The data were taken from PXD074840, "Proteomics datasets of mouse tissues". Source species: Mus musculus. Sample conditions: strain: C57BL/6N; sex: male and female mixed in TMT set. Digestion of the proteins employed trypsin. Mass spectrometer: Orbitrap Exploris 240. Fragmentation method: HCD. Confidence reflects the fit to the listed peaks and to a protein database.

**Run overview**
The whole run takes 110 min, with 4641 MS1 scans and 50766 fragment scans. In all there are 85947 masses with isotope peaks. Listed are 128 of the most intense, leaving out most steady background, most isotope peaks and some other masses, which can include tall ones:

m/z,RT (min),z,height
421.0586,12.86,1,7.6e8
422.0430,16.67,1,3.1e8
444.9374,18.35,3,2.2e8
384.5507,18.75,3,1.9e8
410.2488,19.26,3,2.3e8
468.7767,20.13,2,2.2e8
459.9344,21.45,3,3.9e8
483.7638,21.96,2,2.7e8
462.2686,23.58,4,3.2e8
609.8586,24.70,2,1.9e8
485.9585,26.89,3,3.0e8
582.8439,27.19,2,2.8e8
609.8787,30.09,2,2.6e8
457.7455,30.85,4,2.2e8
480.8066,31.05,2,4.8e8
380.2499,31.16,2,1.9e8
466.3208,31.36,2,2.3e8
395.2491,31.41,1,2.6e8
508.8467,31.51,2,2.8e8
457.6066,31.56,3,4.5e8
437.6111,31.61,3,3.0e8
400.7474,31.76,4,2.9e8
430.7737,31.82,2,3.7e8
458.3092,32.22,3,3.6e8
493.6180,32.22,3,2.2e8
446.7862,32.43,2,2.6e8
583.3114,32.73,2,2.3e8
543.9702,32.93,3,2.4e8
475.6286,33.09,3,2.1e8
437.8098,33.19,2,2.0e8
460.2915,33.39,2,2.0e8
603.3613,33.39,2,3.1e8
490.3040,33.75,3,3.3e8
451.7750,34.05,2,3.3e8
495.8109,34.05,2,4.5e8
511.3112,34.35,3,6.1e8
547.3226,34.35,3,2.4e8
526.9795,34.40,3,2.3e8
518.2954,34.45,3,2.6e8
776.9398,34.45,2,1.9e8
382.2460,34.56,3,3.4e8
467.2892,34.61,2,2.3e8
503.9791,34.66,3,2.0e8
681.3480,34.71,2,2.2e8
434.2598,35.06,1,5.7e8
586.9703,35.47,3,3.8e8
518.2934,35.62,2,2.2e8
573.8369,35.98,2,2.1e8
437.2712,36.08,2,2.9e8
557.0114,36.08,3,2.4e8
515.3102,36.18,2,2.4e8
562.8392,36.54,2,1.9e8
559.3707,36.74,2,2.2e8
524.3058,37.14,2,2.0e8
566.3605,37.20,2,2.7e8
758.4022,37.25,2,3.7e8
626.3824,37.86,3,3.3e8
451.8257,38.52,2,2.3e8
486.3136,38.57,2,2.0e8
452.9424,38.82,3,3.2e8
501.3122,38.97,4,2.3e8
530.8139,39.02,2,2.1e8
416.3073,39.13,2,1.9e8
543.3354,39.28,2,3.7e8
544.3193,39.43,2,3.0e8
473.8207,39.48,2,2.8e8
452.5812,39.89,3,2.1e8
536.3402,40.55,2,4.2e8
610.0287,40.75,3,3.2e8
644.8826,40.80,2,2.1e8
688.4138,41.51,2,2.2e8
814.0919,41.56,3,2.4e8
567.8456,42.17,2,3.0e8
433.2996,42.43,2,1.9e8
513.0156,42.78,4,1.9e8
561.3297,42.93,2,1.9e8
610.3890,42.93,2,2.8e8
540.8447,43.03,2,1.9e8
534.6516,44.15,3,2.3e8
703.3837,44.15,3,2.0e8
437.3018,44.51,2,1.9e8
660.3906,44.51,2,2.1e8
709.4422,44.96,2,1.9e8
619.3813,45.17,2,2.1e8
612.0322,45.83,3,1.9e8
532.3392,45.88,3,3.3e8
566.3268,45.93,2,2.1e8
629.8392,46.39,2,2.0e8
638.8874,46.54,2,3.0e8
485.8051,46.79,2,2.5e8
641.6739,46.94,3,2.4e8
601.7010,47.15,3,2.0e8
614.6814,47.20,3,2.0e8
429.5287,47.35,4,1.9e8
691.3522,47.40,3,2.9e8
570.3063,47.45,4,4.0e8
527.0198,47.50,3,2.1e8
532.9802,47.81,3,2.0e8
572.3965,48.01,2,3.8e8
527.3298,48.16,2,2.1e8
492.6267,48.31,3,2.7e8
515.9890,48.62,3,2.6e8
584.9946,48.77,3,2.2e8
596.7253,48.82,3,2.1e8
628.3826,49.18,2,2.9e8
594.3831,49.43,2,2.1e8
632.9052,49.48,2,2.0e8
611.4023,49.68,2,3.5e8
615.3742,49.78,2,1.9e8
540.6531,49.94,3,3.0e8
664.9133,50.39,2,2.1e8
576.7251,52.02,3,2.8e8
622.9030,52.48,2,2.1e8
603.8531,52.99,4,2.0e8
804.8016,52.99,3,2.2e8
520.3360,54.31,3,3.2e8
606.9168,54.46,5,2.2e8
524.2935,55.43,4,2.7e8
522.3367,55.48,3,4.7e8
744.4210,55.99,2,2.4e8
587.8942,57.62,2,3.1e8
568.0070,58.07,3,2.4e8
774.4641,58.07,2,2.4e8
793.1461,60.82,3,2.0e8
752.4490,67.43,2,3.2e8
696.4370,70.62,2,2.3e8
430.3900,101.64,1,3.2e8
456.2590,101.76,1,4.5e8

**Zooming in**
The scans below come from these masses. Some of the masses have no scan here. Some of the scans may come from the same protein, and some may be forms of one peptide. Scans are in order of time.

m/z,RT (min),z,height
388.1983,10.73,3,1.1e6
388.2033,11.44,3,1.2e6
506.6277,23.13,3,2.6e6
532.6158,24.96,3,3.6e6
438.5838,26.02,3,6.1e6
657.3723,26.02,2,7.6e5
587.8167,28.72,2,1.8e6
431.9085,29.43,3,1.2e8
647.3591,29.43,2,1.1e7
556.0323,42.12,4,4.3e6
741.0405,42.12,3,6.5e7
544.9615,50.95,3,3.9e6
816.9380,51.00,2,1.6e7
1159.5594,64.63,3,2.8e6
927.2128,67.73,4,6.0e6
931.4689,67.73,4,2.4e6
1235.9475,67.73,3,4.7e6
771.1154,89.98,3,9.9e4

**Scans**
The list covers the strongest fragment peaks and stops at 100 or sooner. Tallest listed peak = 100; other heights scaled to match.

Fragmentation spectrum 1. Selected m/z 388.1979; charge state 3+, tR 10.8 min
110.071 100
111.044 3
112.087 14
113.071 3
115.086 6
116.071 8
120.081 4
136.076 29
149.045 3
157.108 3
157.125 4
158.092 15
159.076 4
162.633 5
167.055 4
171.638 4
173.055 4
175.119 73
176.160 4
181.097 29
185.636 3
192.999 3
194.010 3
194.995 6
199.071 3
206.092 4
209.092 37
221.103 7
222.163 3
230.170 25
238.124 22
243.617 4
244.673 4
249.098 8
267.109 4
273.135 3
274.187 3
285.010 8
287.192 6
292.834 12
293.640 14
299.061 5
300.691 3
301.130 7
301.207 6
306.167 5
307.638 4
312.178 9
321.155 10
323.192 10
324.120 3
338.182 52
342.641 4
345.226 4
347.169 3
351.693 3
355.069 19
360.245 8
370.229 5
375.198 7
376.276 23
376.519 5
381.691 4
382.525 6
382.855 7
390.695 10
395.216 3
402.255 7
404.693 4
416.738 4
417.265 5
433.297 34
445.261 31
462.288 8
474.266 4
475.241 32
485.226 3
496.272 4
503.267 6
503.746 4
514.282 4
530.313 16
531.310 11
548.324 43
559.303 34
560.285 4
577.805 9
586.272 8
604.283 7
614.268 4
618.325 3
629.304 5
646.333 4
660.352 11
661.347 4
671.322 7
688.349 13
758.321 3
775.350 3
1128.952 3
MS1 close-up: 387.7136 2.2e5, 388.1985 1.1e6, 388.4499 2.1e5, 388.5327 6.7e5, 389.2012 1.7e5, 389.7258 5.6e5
Peak identities: y(1) at 175.12; y(2) at 338.18; y(3) at 475.24; y(3)^2+ at 238.12; y(4) at 604.28; y(6) at 775.35; b(1) at 287.19; b(3) at 445.26; b(4) at 559.30; b(5) at 688.35; y(1)-H2O at 157.11; y(1)-NH3 at 158.09; y(2)-NH3 at 321.16; y(4)-H2O at 586.27; y(4)-H2O^2+ at 293.64; y(6)-NH3 at 758.32; b(2)-H2O at 370.23; b(5)-NH3 at 671.32; b(6)-NH3^2+ at 404.69; a(2) at 360.25; a(3) at 417.27; a(4) at 531.31; a(5) at 660.35; precursor-NH3^3+ at 382.53; int TG at 159.08; int EH-H2O at 249.10; int EH at 267.11; int HY-CO at 273.14; int HY at 301.13; imm. H at 110.07; imm. R-NH3 at 112.09; imm. Y at 136.08; tag ion at 230.17; precursor-NH3^3+ M+1 at 382.86
Proposed peptide: (+229.16)-GTGNEHYR 99%
Protein: NEDD8 ultimate buster 1 (Nub1, P54729)

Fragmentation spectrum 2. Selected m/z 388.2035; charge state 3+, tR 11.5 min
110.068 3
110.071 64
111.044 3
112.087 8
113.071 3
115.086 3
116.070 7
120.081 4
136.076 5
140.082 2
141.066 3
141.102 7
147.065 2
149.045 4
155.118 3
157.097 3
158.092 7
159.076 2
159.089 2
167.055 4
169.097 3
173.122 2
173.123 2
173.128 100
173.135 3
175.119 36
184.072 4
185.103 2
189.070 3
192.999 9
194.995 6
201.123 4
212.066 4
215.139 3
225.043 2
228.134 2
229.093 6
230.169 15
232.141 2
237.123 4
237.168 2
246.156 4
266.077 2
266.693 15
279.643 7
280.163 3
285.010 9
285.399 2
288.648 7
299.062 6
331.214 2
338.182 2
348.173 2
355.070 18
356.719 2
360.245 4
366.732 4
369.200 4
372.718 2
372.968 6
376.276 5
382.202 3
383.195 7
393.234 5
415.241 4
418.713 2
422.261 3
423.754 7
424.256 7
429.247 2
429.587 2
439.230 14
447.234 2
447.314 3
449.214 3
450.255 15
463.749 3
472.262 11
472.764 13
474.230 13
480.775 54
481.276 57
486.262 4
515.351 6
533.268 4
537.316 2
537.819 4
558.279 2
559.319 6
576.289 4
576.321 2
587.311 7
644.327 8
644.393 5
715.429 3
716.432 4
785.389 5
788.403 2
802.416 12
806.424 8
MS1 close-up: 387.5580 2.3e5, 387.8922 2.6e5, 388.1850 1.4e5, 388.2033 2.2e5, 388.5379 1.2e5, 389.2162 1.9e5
Peak identities: y(1) at 175.12; y(2) at 338.18; y(3) at 439.23; y(4) at 576.29; y(4)^2+ at 288.65; b(1) at 393.23; b(2) at 450.26; b(3) at 587.31; y(1)-NH3 at 158.09; y(4)-H2O at 558.28; y(4)-H2O^2+ at 279.64; y(5)-H2O^2+ at 348.17; a(2) at 422.26; a(3) at 559.32; precursor-H2O^3+ at 382.20; imm. H at 110.07; imm. R-NH3 at 112.09; imm. Y at 136.08; tag ion at 230.17
Proposed peptide: (+229.16)-YGHHTYR 99%
Protein: Malonate--CoA ligase ACSF3, mitochondrial (Acsf3, Q3URE1)

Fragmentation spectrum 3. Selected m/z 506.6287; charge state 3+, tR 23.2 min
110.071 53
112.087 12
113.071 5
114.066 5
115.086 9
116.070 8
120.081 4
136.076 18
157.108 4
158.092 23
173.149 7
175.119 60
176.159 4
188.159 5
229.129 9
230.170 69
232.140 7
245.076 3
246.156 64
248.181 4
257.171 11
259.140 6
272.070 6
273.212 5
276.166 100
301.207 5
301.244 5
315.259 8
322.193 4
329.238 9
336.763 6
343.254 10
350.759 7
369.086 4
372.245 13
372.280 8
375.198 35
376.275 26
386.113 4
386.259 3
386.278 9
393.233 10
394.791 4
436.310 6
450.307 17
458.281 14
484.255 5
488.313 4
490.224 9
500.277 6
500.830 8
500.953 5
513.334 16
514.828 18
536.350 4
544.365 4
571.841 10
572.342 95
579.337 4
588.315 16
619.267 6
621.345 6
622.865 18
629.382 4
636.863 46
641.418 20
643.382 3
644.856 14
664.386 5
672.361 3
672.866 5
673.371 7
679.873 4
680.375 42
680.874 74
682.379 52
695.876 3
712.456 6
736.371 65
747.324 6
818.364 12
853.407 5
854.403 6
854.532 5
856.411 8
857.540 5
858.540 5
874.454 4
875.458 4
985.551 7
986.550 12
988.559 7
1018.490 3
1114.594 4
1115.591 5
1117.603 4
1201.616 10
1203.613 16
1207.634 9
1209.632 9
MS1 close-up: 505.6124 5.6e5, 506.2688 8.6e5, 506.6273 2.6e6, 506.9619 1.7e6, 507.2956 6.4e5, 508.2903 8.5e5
Peak identities: y(1) at 175.12; y(2) at 246.16; y(3) at 375.20; y(4) at 490.22; y(5) at 619.27; y(6) at 747.32; y(7) at 818.36; y(8)^2+ at 588.32; b(1) at 343.25; b(2)^2+ at 350.76; b(3)^2+ at 386.28; b(4)^2+ at 450.31; b(5)^2+ at 514.83; b(6)^2+ at 572.34; b(7)^2+ at 636.86; y(1)-H2O at 157.11; y(1)-NH3 at 158.09; y(2)-NH3 at 229.13; a(1) at 315.26; precursor-NH3^3+ at 500.95; imm. R-NH3 at 112.09; tag ion at 230.17
Proposed peptide: (+229.16)-IK(+229.16)AQEDEAR 99%
Protein: Na(+)/H(+) exchange regulatory cofactor NHE-RF2 (Nherf2, Q9JHL1)

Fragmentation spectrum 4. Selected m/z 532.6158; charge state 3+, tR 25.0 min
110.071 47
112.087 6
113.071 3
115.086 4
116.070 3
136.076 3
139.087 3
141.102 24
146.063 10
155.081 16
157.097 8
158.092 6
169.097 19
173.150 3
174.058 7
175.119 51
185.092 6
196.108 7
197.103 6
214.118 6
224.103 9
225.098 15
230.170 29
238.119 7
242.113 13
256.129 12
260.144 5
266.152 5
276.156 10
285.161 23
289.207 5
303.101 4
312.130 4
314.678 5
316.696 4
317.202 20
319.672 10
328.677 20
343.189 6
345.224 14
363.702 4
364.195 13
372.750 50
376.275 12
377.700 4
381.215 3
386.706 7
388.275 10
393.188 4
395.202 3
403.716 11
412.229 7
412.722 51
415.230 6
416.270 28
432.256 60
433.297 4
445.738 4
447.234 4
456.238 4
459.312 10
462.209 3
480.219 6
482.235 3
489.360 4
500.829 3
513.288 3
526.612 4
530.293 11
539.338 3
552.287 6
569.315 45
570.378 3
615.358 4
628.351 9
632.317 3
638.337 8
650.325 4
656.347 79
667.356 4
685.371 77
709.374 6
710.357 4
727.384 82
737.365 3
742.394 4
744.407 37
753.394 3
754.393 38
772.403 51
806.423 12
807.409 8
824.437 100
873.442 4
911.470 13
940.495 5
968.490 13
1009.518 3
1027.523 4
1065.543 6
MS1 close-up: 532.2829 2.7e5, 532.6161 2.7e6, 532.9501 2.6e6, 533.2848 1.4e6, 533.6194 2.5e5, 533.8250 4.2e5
Peak identities: y(1) at 175.12; y(3) at 345.22; y(4) at 432.26; y(5) at 569.32; y(5)^2+ at 285.16; y(6) at 656.35; y(6)^2+ at 328.68; y(7) at 727.38; y(7)^2+ at 364.20; y(8) at 824.44; y(8)^2+ at 412.72; y(9) at 911.47; y(9)^2+ at 456.24; y(10) at 968.49; y(11) at 1065.54; b(1) at 317.20; b(2) at 416.27; b(4) at 628.35; b(5) at 685.37; b(6) at 772.40; b(8) at 940.50; b(9) at 1027.52; y(1)-NH3 at 158.09; y(4)-NH3 at 415.23; y(5)-NH3 at 552.29; y(5)-H2O^2+ at 276.16; y(6)-H2O at 638.34; y(6)-H2O^2+ at 319.67; y(7)-H2O at 709.37; y(7)-NH3 at 710.36; y(8)-H2O at 806.42; y(8)-NH3 at 807.41; y(8)-H2O^2+ at 403.72; y(9)-H2O^2+ at 447.23; b(3)-H2O at 513.29; b(5)-H2O at 667.36; b(6)-H2O at 754.39; b(9)-H2O at 1009.52; a(1) at 289.21; a(2) at 388.28; a(6) at 744.41; precursor-H2O^3+ at 526.61; int PA-CO at 141.10; int PG at 155.08; int SP-CO at 157.10; int PA at 169.10; int SP at 185.09; int SH-CO at 197.10; int PGS-H2O at 224.10; int SH at 225.10; int SPA-H2O at 238.12; int PGS at 242.11; int SPA at 256.13; int SHS at 312.13; int PASH at 393.19; int HSGL at 395.20; int PASHS at 480.22; imm. H at 110.07; imm. R-NH3 at 112.09; tag ion at 230.17
Proposed peptide: (+229.16)-SVDPGSPASHSGLR 99%
Protein: Na(+)/H(+) exchange regulatory cofactor NHE-RF2 (Nherf2, Q9JHL1)

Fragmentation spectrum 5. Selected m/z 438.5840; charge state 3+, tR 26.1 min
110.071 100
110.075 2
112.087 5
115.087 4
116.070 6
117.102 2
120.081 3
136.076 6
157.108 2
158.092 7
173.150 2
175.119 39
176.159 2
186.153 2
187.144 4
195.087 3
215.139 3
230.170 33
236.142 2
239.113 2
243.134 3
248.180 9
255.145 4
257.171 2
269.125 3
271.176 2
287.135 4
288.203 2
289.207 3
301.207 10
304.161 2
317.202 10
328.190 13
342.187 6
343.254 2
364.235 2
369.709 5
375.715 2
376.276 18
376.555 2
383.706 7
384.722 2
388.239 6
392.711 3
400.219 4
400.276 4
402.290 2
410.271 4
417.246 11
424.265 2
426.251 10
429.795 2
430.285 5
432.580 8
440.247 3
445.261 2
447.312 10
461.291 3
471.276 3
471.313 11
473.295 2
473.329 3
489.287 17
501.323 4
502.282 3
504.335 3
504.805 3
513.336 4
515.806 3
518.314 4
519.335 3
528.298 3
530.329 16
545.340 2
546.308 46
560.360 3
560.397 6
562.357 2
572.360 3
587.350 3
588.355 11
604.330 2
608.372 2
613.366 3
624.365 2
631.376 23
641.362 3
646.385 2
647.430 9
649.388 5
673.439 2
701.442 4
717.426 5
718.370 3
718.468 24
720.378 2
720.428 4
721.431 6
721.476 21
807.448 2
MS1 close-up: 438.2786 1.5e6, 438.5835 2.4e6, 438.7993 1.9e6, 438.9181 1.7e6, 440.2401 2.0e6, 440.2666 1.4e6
Peak identities: y(1) at 175.12; y(2) at 304.16; y(3) at 417.25; y(4) at 530.33; y(5) at 631.38; y(6)^2+ at 384.72; b(1) at 317.20; b(2) at 388.24; b(3) at 489.29; b(4) at 546.31; b(5)^2+ at 342.19; b(6)^2+ at 392.71; y(1)-H2O at 157.11; y(1)-NH3 at 158.09; y(2)-NH3 at 287.14; y(3)-NH3 at 400.22; y(5)-H2O at 613.37; y(6)-H2O^2+ at 375.72; y(7)-H2O at 807.45; b(3)-H2O at 471.28; b(4)-H2O at 528.30; b(6)-H2O^2+ at 383.71; b(7)-H2O^2+ at 440.25; a(1) at 289.21; a(3) at 461.29; a(4) at 518.31; precursor-H2O^3+ at 432.58; int TL-CO at 187.14; int GH at 195.09; int TL at 215.14; int HT at 239.11; int LE at 243.13; imm. H at 110.07; imm. R-NH3 at 112.09; tag ion at 230.17
Proposed peptide: (+229.16)-SATGHTLLER 99%
Protein: Malonate--CoA ligase ACSF3, mitochondrial (Acsf3, Q3URE1)

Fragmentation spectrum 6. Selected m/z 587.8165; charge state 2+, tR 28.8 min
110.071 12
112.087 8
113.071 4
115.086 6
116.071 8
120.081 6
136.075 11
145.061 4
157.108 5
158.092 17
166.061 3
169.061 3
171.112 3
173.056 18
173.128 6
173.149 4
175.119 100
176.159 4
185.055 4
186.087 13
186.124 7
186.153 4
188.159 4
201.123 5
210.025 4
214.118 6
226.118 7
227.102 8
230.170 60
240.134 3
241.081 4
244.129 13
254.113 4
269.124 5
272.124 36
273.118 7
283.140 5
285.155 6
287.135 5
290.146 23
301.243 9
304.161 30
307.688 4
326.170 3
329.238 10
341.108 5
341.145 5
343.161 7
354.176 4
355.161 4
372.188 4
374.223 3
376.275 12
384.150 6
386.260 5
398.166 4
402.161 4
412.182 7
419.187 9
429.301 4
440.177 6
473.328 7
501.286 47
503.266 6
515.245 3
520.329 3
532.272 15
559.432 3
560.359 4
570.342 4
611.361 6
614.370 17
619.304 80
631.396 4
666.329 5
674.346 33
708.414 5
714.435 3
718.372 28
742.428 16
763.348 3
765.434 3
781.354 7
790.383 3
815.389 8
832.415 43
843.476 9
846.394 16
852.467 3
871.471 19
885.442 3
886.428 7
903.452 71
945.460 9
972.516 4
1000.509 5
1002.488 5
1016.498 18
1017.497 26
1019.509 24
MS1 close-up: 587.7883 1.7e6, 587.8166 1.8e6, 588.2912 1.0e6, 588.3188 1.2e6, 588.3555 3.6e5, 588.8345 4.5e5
Peak identities: y(1) at 175.12; y(2) at 304.16; y(5) at 674.35; y(7) at 846.39; b(1) at 329.24; b(2) at 386.26; b(3) at 501.29; b(4) at 614.37; b(5) at 742.43; b(6) at 871.47; b(7) at 1000.51; y(1)-H2O at 157.11; y(1)-NH3 at 158.09; y(2)-NH3 at 287.14; a(1) at 301.24; a(5) at 714.44; a(6) at 843.48; a(7) at 972.52; imm. R-NH3 at 112.09; tag ion at 230.17
Proposed peptide: (+229.16)-VGDLQEER 99%
Protein: Malonate--CoA ligase ACSF3, mitochondrial (Acsf3, Q3URE1)

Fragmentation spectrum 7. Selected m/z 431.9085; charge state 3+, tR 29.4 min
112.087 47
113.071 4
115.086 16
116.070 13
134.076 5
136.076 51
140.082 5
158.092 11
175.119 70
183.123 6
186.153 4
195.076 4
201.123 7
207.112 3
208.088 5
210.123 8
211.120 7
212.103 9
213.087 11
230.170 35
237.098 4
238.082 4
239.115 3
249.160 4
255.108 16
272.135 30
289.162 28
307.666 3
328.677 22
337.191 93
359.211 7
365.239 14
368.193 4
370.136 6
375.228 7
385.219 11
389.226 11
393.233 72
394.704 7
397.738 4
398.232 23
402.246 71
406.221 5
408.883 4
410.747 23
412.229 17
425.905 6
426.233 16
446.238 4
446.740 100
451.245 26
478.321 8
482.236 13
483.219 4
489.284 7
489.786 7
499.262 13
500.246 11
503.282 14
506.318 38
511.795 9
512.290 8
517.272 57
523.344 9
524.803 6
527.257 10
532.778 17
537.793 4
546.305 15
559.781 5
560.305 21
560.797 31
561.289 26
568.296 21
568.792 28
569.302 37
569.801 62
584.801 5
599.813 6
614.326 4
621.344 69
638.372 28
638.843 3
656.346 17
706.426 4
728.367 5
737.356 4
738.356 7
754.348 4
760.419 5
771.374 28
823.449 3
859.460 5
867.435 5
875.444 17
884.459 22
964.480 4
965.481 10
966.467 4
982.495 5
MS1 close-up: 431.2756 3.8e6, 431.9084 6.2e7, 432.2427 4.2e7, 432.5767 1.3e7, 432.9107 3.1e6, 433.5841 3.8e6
Peak identities: y(1) at 175.12; y(2) at 289.16; y(3) at 402.25; y(4) at 517.27; y(5)^2+ at 337.19; y(6)^2+ at 394.70; y(7)^2+ at 451.25; b(1) at 393.23; b(2) at 506.32; b(3) at 621.34; b(4)^2+ at 389.23; b(5)^2+ at 446.74; b(6)^2+ at 503.28; b(7)^2+ at 560.31; y(1)-NH3 at 158.09; y(2)-NH3 at 272.14; y(3)-NH3 at 385.22; y(4)-H2O at 499.26; y(4)-NH3 at 500.25; y(5)-NH3 at 656.35; y(5)-NH3^2+ at 328.68; y(6)-NH3 at 771.37; y(7)-NH3 at 884.46; b(4)-NH3 at 760.42; b(5)-NH3 at 875.44; a(1) at 365.24; a(2) at 478.32; precursor-H2O^3+ at 425.91; precursor-NH3^3+ at 426.23; imm. R-NH3 at 112.09; imm. Y at 136.08; tag ion at 230.17
Proposed peptide: (+229.16)-YLDRDLNR 99%
Protein: N-acyl-aromatic-L-amino acid amidohydrolase (carboxylate-forming) (Acy3, Q91XE4)

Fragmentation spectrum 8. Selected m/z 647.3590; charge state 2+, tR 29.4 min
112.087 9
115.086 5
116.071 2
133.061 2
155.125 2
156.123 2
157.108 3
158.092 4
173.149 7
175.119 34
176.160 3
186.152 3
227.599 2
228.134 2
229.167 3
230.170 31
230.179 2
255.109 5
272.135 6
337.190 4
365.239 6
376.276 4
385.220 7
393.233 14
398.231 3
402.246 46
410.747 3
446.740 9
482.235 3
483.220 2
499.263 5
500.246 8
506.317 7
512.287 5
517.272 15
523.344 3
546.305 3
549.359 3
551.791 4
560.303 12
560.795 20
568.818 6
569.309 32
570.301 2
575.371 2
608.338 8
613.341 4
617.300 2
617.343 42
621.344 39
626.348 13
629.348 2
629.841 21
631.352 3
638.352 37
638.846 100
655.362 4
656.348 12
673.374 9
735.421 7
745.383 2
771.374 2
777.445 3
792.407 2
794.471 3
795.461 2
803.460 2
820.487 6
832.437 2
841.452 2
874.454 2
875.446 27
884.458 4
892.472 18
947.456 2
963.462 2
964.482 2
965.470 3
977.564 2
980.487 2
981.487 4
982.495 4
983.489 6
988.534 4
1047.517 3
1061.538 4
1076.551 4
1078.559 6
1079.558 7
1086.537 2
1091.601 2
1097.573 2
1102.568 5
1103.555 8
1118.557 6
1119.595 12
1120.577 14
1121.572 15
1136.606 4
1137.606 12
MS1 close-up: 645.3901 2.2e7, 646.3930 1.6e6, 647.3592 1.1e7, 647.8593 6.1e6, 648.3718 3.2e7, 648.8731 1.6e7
The same neutral mass as scan 7, in a different charge state and at about the same time. The peaks in common include scan 7's b(2), b(3), b(5)^2+, b(7)^2+, y(1), y(3), y(4) and y(5)^2+.
Peak identities: y(1) at 175.12; y(3) at 402.25; y(4) at 517.27; y(5) at 673.37; y(5)^2+ at 337.19; b(1) at 393.23; b(2) at 506.32; b(3) at 621.34; b(4) at 777.45; b(5) at 892.47; b(5)^2+ at 446.74; b(7) at 1119.60; b(7)^2+ at 560.30; y(1)-H2O at 157.11; y(1)-NH3 at 158.09; y(2)-NH3 at 272.14; y(3)-NH3 at 385.22; y(4)-H2O at 499.26; y(4)-NH3 at 500.25; y(5)-H2O at 655.36; y(5)-NH3 at 656.35; y(6)-NH3 at 771.37; y(7)-NH3 at 884.46; b(5)-H2O at 874.45; b(5)-NH3 at 875.45; b(6)-NH3 at 988.53; b(7)-NH3 at 1102.57; b(7)-NH3^2+ at 551.79; a(1) at 365.24; a(7) at 1091.60; precursor-H2O^2+ at 638.35; precursor-NH3^2+ at 638.85; int LN at 228.13; imm. R-NH3 at 112.09; tag ion at 230.17
Proposed peptide: (+229.16)-YLDRDLNR 99%
Protein: N-acyl-aromatic-L-amino acid amidohydrolase (carboxylate-forming) (Acy3, Q91XE4)

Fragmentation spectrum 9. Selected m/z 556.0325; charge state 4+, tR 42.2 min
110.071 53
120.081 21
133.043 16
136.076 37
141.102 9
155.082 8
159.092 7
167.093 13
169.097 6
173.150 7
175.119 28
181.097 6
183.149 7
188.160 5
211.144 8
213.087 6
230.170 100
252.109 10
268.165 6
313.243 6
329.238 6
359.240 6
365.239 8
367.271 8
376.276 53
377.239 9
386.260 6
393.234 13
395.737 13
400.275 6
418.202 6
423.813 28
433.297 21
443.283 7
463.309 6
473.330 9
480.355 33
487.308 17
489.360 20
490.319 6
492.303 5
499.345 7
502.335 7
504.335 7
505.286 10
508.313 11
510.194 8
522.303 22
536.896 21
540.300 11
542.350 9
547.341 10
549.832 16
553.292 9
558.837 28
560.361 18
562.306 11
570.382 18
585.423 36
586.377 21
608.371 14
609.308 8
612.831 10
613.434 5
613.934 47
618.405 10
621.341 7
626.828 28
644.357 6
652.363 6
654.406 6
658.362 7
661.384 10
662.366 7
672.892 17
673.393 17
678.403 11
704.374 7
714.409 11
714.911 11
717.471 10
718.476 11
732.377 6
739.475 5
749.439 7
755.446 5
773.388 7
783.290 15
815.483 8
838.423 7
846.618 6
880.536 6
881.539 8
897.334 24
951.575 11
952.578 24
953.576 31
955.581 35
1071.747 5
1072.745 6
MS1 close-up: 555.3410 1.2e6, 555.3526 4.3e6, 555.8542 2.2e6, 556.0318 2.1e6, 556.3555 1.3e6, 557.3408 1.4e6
Peak identities: y(1) at 175.12; y(3) at 359.24; y(4) at 522.30; y(7) at 838.42; b(1) at 329.24; b(2) at 400.28; b(3) at 499.35; b(7) at 815.48; b(9)^2+ at 505.29; b(10)^2+ at 562.31; b(11)^2+ at 626.83; imm. H at 110.07; imm. C(cam) at 133.04; imm. Y at 136.08; tag ion at 230.17
Proposed peptide: (+229.16)-VAVTGGTHGNEMC(+57.02)GVYLAR 99%
Protein: N-acyl-aromatic-L-amino acid amidohydrolase (carboxylate-forming) (Acy3, Q91XE4)

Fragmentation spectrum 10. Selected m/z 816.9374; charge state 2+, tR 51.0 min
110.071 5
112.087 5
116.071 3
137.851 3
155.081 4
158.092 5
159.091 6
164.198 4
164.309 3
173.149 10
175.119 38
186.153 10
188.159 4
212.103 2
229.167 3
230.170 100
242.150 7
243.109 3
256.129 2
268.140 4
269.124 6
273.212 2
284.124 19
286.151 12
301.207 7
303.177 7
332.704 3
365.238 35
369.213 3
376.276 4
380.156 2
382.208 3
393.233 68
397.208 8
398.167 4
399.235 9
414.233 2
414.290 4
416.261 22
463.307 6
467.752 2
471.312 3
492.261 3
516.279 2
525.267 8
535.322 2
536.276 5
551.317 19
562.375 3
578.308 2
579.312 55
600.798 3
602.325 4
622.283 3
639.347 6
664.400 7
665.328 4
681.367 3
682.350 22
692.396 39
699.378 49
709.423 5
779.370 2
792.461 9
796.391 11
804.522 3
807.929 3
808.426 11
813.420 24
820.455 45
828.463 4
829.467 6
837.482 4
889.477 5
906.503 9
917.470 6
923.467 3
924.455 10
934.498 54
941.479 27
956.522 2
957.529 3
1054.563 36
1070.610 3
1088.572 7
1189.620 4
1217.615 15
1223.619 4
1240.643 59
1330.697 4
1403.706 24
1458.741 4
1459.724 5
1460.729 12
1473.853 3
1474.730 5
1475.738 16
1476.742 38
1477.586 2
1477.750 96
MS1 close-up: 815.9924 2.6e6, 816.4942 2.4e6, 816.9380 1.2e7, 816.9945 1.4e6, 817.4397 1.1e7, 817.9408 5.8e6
Peak identities: y(1) at 175.12; y(2) at 303.18; y(3) at 416.26; y(5) at 602.33; y(6) at 699.38; y(7) at 813.42; y(8) at 941.48; y(9) at 1054.56; y(10) at 1240.64; b(1) at 393.23; b(2) at 579.31; b(3) at 692.40; b(4) at 820.46; b(5) at 934.50; b(7) at 1088.57; b(8) at 1217.62; b(9) at 1330.70; y(1)-NH3 at 158.09; y(2)-NH3 at 286.15; y(3)-NH3 at 399.24; y(6)-H2O at 681.37; y(6)-NH3 at 682.35; y(7)-NH3 at 796.39; y(8)-H2O at 923.47; y(8)-NH3 at 924.46; y(10)-NH3 at 1223.62; b(5)-NH3 at 917.47; a(1) at 365.24; a(2) at 551.32; a(3) at 664.40; a(4) at 792.46; a(5) at 906.50; a(8) at 1189.62; precursor-H2O^2+ at 807.93; precursor-NH3^2+ at 808.43; int PG at 155.08; int NP at 212.10; int LQ at 242.15; int QN at 243.11; int NPG at 269.12; int PGE at 284.12; int PGEL at 397.21; int NPGE at 398.17; int PGELQ at 525.27; imm. R-NH3 at 112.09; imm. W at 159.09; tag ion at 230.17
Proposed peptide: (+229.16)-YWLQNPGELQR 99%
Protein: N-acyl-aromatic-L-amino acid amidohydrolase (carboxylate-forming) (Acy3, Q91XE4)

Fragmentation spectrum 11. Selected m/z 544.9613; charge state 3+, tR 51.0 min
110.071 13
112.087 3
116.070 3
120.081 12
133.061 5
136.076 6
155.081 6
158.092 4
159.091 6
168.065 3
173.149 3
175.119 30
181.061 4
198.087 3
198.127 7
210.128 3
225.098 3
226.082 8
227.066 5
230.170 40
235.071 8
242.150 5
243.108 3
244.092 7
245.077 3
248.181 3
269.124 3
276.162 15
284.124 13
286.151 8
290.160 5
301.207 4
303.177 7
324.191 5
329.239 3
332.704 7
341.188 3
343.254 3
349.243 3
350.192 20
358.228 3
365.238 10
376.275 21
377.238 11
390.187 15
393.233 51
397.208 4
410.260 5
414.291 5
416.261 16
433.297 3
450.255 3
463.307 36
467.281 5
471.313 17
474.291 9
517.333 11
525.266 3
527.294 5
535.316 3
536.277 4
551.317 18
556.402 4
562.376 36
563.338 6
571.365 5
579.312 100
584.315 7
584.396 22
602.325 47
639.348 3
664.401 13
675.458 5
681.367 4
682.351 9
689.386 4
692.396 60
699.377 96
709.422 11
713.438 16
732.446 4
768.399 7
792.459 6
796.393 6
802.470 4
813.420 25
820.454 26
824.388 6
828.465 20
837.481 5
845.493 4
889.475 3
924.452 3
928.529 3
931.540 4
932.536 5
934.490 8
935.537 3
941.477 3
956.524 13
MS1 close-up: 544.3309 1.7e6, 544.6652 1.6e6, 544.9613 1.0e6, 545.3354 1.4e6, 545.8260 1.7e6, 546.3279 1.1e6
Same neutral mass as scan 10, at another charge and at about the same time. The peaks in common include scan 10's b(5), y(1), y(2), y(3), y(5), y(6), y(7) and y(8).
Peak identities: y(1) at 175.12; y(2) at 303.18; y(3) at 416.26; y(5) at 602.33; y(6) at 699.38; y(6)^2+ at 350.19; y(7) at 813.42; y(8) at 941.48; b(1) at 393.23; b(2) at 579.31; b(3) at 692.40; b(4) at 820.45; b(5) at 934.49; y(1)-NH3 at 158.09; y(2)-NH3 at 286.15; y(4)-H2O at 527.29; y(5)-H2O at 584.32; y(6)-H2O at 681.37; y(6)-NH3 at 682.35; y(6)-H2O^2+ at 341.19; y(7)-NH3 at 796.39; y(8)-NH3 at 924.45; a(1) at 365.24; a(2) at 551.32; a(3) at 664.40; a(4) at 792.46; int PG at 155.08; int LQ at 242.15; int QN at 243.11; int NPG at 269.12; int PGE at 284.12; int PGEL at 397.21; int PGELQ at 525.27; imm. R-NH3 at 112.09; imm. Y at 136.08; imm. W at 159.09; tag ion at 230.17
Proposed peptide: (+229.16)-YWLQNPGELQR 99%
Protein: N-acyl-aromatic-L-amino acid amidohydrolase (carboxylate-forming) (Acy3, Q91XE4)

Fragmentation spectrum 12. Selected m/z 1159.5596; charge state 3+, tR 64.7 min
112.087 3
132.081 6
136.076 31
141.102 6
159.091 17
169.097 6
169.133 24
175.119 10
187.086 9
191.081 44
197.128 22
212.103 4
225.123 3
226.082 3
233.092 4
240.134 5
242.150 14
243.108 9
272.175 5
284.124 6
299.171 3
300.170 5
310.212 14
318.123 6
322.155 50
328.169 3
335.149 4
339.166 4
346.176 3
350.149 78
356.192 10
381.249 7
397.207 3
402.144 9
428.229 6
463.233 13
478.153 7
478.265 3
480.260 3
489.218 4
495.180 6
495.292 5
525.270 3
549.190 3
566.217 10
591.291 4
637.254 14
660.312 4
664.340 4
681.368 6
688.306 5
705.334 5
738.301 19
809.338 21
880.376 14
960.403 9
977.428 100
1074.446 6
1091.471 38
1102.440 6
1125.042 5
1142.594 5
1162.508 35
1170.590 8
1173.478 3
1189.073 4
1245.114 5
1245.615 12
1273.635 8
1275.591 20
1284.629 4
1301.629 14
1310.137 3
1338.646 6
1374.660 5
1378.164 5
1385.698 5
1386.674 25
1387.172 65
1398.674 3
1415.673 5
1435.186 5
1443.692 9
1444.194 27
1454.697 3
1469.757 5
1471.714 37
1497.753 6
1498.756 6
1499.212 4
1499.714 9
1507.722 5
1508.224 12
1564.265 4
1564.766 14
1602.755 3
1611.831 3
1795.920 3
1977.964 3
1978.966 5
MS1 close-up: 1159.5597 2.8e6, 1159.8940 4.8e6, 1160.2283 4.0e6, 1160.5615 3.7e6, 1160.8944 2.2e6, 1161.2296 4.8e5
Peak identities: y(1) at 175.12; y(2) at 335.15; y(3) at 495.18; y(4) at 566.22; y(5) at 637.25; y(6) at 738.30; y(7) at 809.34; y(8) at 880.38; y(9) at 977.43; y(9)^2+ at 489.22; y(10) at 1091.47; y(11) at 1162.51; y(12) at 1275.59; y(13) at 1374.66; y(14) at 1471.71; y(15) at 1602.76; y(23)^2+ at 1245.11; y(26)^2+ at 1386.67; y(27)^2+ at 1443.69; y(28)^2+ at 1507.72; y(29)^2+ at 1564.27; b(2) at 350.15; b(3) at 463.23; b(4) at 591.29; b(5) at 705.33; b(11) at 1385.70; y(2)-NH3 at 318.12; y(3)-NH3 at 478.15; y(4)-NH3 at 549.19; y(9)-NH3 at 960.40; y(10)-NH3 at 1074.45; y(14)-NH3 at 1454.70; y(26)-NH3^2+ at 1378.16; y(27)-NH3^2+ at 1435.19; y(28)-NH3^2+ at 1499.21; b(5)-NH3 at 688.31; a(2) at 322.16; int PA-CO at 141.10; int PA at 169.10; int PV-CO at 169.13; int PV at 197.13; int NP at 212.10; int PAA at 240.13; int LQ at 242.15; int QN at 243.11; int WL-CO at 272.18; int PGE at 284.12; int LAN at 299.17; int WL at 300.17; int PVL at 310.21; int MPV at 328.17; int LQN at 356.19; int PVLA at 381.25; int PGEL at 397.21; int WLQ at 428.23; int PVLAN at 495.29; int PGELQ at 525.27; int PGELQR at 681.37; imm. R-NH3 at 112.09; imm. Y at 136.08; imm. W at 159.09; y(23)^2+ M+1 at 1245.62; y(26)^2+ M+1 at 1387.17; y(27)^2+ M+1 at 1444.19; y(28)-NH3^2+ M+1 at 1499.71; y(28)^2+ M+1 at 1508.22; y(29)^2+ M+1 at 1564.77
Proposed peptide: YWLQNPGELQRPSFSAMPVLANPAATAAC(+57.02)C(+57.02)R 99%
Protein: N-acyl-aromatic-L-amino acid amidohydrolase (carboxylate-forming) (Acy3, Q91XE4)

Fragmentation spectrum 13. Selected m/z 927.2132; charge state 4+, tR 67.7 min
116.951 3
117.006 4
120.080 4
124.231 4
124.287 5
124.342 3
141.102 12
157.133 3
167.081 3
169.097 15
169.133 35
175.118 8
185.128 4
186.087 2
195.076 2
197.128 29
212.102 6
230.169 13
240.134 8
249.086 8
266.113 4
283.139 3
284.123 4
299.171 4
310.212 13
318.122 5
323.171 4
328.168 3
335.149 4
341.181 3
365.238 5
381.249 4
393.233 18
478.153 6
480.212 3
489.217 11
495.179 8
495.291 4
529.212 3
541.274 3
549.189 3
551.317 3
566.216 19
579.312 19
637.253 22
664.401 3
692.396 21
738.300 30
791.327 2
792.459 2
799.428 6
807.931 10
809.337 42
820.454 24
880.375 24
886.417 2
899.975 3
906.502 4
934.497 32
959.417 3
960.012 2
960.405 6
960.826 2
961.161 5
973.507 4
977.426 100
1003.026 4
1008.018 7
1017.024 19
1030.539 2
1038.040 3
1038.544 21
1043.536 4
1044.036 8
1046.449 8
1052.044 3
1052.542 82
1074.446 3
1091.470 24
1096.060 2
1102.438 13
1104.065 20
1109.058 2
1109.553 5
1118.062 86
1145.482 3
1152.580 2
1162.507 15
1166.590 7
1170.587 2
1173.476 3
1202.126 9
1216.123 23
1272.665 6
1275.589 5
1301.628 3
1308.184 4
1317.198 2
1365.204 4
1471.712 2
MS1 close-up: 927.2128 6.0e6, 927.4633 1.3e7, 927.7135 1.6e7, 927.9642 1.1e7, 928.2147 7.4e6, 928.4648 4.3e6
Against scan 12, the neutral mass is about 229.17 Da heavier. Recurring here: that scan's y(7), y(8), y(9), y(9)^2+, y(10), y(11), y(12) and y(14). Moved by the same mass: scan 12's b(2) to 579.31, b(3) to 692.40, b(4) to 820.45, b(5) to 934.50.
Peak identities: y(1) at 175.12; y(2) at 335.15; y(3) at 495.18; y(4) at 566.22; y(5) at 637.25; y(6) at 738.30; y(7) at 809.34; y(8) at 880.38; y(9) at 977.43; y(9)^2+ at 489.22; y(10) at 1091.47; y(11) at 1162.51; y(12) at 1275.59; y(14) at 1471.71; b(1) at 393.23; b(2) at 579.31; b(3) at 692.40; b(4) at 820.45; b(5) at 934.50; b(11)^2+ at 807.93; b(13)^2+ at 899.98; b(14)^2+ at 973.51; b(15)^2+ at 1017.02; b(16)^2+ at 1052.54; b(17)^2+ at 1118.06; b(18)^2+ at 1166.59; b(19)^2+ at 1216.12; b(20)^2+ at 1272.67; b(21)^2+ at 1308.18; b(22)^2+ at 1365.20; y(2)-NH3 at 318.12; y(3)-NH3 at 478.15; y(4)-NH3 at 549.19; y(7)-H2O at 791.33; y(9)-H2O at 959.42; y(9)-NH3 at 960.41; y(9)-H2O^2+ at 480.21; y(10)-NH3 at 1074.45; y(11)-NH3 at 1145.48; b(15)-H2O^2+ at 1008.02; b(16)-H2O^2+ at 1043.54; b(16)-NH3^2+ at 1044.04; b(17)-H2O^2+ at 1109.06; b(17)-NH3^2+ at 1109.55; a(1) at 365.24; a(2) at 551.32; a(3) at 664.40; a(4) at 792.46; a(5) at 906.50; int PA-CO at 141.10; int LA-CO at 157.13; int PA at 169.10; int PV-CO at 169.13; int LA at 185.13; int AN at 186.09; int PV at 197.13; int NP at 212.10; int PAA at 240.13; int PGE-H2O at 266.11; int ANP at 283.14; int PGE at 284.12; int LAN at 299.17; int PVL at 310.21; int MPV at 328.17; int PAAT at 341.18; int PVLA at 381.25; int PVLAN at 495.29; imm. F at 120.08; tag ion at 230.17
Proposed peptide: (+229.16)-YWLQNPGELQRPSFSAMPVLANPAATAAC(+57.02)C(+57.02)R 99%
Protein: N-acyl-aromatic-L-amino acid amidohydrolase (carboxylate-forming) (Acy3, Q91XE4)

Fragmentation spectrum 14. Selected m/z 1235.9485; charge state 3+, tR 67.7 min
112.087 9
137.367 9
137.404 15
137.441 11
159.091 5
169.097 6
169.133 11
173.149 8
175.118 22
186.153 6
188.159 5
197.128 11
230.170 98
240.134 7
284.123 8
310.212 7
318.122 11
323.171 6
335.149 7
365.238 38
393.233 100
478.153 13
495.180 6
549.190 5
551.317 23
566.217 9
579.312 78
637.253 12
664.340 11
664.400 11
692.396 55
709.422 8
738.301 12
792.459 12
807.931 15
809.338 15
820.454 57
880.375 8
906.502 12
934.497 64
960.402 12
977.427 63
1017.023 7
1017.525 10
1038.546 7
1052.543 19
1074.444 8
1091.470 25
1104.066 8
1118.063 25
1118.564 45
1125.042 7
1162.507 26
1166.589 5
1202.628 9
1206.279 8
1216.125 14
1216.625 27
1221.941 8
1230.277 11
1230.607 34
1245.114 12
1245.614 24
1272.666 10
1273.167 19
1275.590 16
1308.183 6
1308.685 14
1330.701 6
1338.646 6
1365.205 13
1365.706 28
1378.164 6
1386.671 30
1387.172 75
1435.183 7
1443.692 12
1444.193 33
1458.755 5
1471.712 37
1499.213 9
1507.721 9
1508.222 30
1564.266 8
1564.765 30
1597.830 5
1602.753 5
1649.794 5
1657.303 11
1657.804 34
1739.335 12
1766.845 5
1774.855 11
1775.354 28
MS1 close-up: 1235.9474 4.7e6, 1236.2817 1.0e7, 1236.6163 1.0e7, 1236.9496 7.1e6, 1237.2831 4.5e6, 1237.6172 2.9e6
Same neutral mass as scan 13, at another charge and at about the same time. The peaks in common include that scan's y(6), y(7), y(8), y(9), y(10), y(11), y(12) and y(14).
Peak identities: y(1) at 175.12; y(2) at 335.15; y(3) at 495.18; y(4) at 566.22; y(5) at 637.25; y(6) at 738.30; y(7) at 809.34; y(8) at 880.38; y(9) at 977.43; y(10) at 1091.47; y(11) at 1162.51; y(12) at 1275.59; y(14) at 1471.71; y(15) at 1602.75; y(23)^2+ at 1245.11; y(26)^2+ at 1386.67; y(27)^2+ at 1443.69; y(28)^2+ at 1507.72; y(29)^2+ at 1564.27; y(30)^2+ at 1657.30; b(1) at 393.23; b(2) at 579.31; b(3) at 692.40; b(4) at 820.45; b(5) at 934.50; b(9) at 1330.70; b(10) at 1458.76; b(11)^2+ at 807.93; b(15)^2+ at 1017.02; b(16)^2+ at 1052.54; b(17)^2+ at 1118.06; b(18)^2+ at 1166.59; b(19)^2+ at 1216.13; b(20)^2+ at 1272.67; b(21)^2+ at 1308.18; b(22)^2+ at 1365.21; y(2)-NH3 at 318.12; y(3)-NH3 at 478.15; y(4)-NH3 at 549.19; y(9)-NH3 at 960.40; y(10)-NH3 at 1074.44; y(26)-NH3^2+ at 1378.16; y(27)-NH3^2+ at 1435.18; y(28)-NH3^2+ at 1499.21; b(11)-NH3 at 1597.83; a(1) at 365.24; a(2) at 551.32; a(3) at 664.40; a(4) at 792.46; a(5) at 906.50; precursor-NH3^3+ at 1230.28; int PA at 169.10; int PV-CO at 169.13; int PV at 197.13; int PAA at 240.13; int PGE at 284.12; int PVL at 310.21; imm. R-NH3 at 112.09; imm. W at 159.09; tag ion at 230.17; b(15)^2+ M+1 at 1017.53; b(17)^2+ M+1 at 1118.56; b(19)^2+ M+1 at 1216.63; precursor-NH3^3+ M+1 at 1230.61; y(23)^2+ M+1 at 1245.61; b(20)^2+ M+1 at 1273.17; b(21)^2+ M+1 at 1308.69; b(22)^2+ M+1 at 1365.71; y(26)^2+ M+1 at 1387.17; y(27)^2+ M+1 at 1444.19; y(28)^2+ M+1 at 1508.22; y(30)^2+ M+1 at 1657.80
Proposed peptide: (+229.16)-YWLQNPGELQRPSFSAMPVLANPAATAAC(+57.02)C(+57.02)R 99%
Protein: N-acyl-aromatic-L-amino acid amidohydrolase (carboxylate-forming) (Acy3, Q91XE4)

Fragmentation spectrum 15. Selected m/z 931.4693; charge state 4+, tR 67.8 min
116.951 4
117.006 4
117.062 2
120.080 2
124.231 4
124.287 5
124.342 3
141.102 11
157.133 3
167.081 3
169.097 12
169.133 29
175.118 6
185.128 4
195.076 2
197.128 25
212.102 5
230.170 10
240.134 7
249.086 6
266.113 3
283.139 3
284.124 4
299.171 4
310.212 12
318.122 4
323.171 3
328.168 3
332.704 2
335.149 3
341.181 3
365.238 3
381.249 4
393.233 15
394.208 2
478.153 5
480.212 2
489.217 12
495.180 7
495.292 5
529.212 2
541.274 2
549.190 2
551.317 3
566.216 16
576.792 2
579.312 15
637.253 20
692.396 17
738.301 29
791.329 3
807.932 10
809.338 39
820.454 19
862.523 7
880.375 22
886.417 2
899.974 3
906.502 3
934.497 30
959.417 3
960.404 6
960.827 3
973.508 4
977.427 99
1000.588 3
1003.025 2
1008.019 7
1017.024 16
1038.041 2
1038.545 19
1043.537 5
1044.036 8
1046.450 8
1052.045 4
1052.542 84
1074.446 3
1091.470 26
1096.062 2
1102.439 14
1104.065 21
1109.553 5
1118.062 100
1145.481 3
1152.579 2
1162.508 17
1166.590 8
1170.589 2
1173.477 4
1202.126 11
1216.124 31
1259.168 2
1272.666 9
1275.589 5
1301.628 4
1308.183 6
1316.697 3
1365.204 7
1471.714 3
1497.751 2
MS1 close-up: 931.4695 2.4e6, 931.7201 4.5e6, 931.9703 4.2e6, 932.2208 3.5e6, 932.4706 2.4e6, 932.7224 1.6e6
Peak identities: y(1) at 175.12; y(2) at 335.15; y(3) at 495.18; y(4) at 566.22; y(5) at 637.25; y(6) at 738.30; y(7) at 809.34; y(8) at 880.38; y(9) at 977.43; y(9)^2+ at 489.22; y(10) at 1091.47; y(11) at 1162.51; y(12) at 1275.59; y(14) at 1471.71; b(1) at 393.23; b(2) at 579.31; b(3) at 692.40; b(4) at 820.45; b(5) at 934.50; b(11)^2+ at 807.93; b(13)^2+ at 899.97; b(14)^2+ at 973.51; b(15)^2+ at 1017.02; b(16)^2+ at 1052.54; y(2)-NH3 at 318.12; y(3)-NH3 at 478.15; y(4)-NH3 at 549.19; y(7)-H2O at 791.33; y(9)-H2O at 959.42; y(9)-NH3 at 960.40; y(9)-H2O^2+ at 480.21; y(10)-NH3 at 1074.45; y(11)-NH3 at 1145.48; b(15)-H2O^2+ at 1008.02; b(16)-H2O^2+ at 1043.54; b(16)-NH3^2+ at 1044.04; a(1) at 365.24; a(2) at 551.32; a(5) at 906.50; int PA-CO at 141.10; int LA-CO at 157.13; int PA at 169.10; int PV-CO at 169.13; int LA at 185.13; int PV at 197.13; int NP at 212.10; int PAA at 240.13; int PGE-H2O at 266.11; int ANP at 283.14; int PGE at 284.12; int LAN at 299.17; int PVL at 310.21; int PAAT at 341.18; int PVLA at 381.25; int PVLAN at 495.29; imm. F at 120.08; tag ion at 230.17
Proposed peptide: (+229.16)-YWLQNPGELQRPSFSAM(+15.99)PVLANPAATAAC(+57.02)C(+57.02)R as its M+1 isotope 85%; else (+229.16)-YWLQNPGELQRPSFSAMP(+15.99)VLANPAATAAC(+57.02)C(+57.02)R as its M+1 isotope 5%
Protein: N-acyl-aromatic-L-amino acid amidohydrolase (carboxylate-forming) (Acy3, Q91XE4)

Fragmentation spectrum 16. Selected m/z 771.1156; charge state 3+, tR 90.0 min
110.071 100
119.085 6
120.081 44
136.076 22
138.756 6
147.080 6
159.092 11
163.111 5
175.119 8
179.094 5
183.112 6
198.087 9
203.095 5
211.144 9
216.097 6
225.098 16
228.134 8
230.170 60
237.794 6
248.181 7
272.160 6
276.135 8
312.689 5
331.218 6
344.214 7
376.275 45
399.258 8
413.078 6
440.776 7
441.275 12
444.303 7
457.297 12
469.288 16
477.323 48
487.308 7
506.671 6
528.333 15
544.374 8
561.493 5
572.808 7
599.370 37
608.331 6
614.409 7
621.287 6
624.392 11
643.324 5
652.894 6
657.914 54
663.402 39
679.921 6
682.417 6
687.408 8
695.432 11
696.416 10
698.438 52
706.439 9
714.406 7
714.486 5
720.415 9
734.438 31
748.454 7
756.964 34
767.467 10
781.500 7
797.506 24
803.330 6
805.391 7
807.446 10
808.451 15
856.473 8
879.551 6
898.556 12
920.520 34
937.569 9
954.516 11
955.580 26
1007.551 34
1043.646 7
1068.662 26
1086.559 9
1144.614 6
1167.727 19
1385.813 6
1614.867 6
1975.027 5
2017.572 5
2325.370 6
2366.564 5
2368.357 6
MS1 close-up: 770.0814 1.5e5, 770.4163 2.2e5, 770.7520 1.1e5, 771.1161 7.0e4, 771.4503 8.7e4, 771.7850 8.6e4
Peak identities: y(1) at 376.28; y(2) at 477.32; y(3) at 663.40; y(4) at 734.44; y(5) at 920.52; y(6) at 1007.55; y(7) at 1144.61; y(7)^2+ at 572.81; y(12)^2+ at 807.45; b(1) at 344.21; b(2) at 457.30; b(3) at 528.33; b(4) at 599.37; b(5) at 698.44; b(6) at 797.51; b(7) at 898.56; b(8) at 955.58; b(9) at 1068.66; b(10) at 1167.73; b(11)^2+ at 652.89; b(12)^2+ at 696.42; b(8)-H2O at 937.57; b(12)-H2O^2+ at 687.41; int HS at 225.10; int TGL at 272.16; imm. H at 110.07; imm. W at 159.09; tag ion at 230.17
Proposed peptide: (+229.16)-NLAAVVTGLVHSWAWTK(+229.16) 99%
Protein: Malonate--CoA ligase ACSF3, mitochondrial (Acsf3, Q3URE1)

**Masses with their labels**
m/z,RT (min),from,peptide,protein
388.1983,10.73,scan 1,(+229.16)-GTGNEHYR,Nub1
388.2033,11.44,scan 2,(+229.16)-YGHHTYR,Acsf3
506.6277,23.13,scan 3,(+229.16)-IK(+229.16)AQEDEAR,Nherf2
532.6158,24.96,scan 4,(+229.16)-SVDPGSPASHSGLR,Nherf2
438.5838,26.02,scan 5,(+229.16)-SATGHTLLER,Acsf3
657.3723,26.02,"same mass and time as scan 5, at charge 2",(+229.16)-SATGHTLLER,Acsf3
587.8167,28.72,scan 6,(+229.16)-VGDLQEER,Acsf3
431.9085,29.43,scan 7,(+229.16)-YLDRDLNR,Acy3
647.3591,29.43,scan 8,(+229.16)-YLDRDLNR,Acy3
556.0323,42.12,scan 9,(+229.16)-VAVTGGTHGNEMC(+57.02)GVYLAR,Acy3
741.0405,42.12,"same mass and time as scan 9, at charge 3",(+229.16)-VAVTGGTHGNEMC(+57.02)GVYLAR,Acy3
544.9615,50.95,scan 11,(+229.16)-YWLQNPGELQR,Acy3
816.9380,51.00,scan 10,(+229.16)-YWLQNPGELQR,Acy3
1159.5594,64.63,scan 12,YWLQNPGELQRPSFSAMPVLANPAATAAC(+57.02)C(+57.02)R,Acy3
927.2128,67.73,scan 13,(+229.16)-YWLQNPGELQRPSFSAMPVLANPAATAAC(+57.02)C(+57.02)R,Acy3
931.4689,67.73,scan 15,(+229.16)-YWLQNPGELQRPSFSAM(+15.99)PVLANPAATAAC(+57.02)C(+57.02)R as its M+1 isotope (site uncertain),Acy3
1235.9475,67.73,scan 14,(+229.16)-YWLQNPGELQRPSFSAMPVLANPAATAAC(+57.02)C(+57.02)R,Acy3
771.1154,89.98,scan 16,(+229.16)-NLAAVVTGLVHSWAWTK(+229.16),Acsf3

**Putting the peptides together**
- Scans 2, 5, 6 and 16: 4 peptides of Malonate--CoA ligase ACSF3, mitochondrial (Acsf3, Q3URE1). These scans cover residues 63-69, 90-97, 218-234 and 345-354 of its 583 residues.
- Scans 3 and 4: 2 peptides of Na(+)/H(+) exchange regulatory cofactor NHE-RF2 (Nherf2, Q9JHL1). These scans cover residues 178-191 and 216-224 of its 337 residues.
- Scans 7, 8, 9, 10, 11, 12, 13, 14 and 15: 4 peptides of N-acyl-aromatic-L-amino acid amidohydrolase (carboxylate-forming) (Acy3, Q91XE4). These scans cover residues 14-71 of its 318 residues.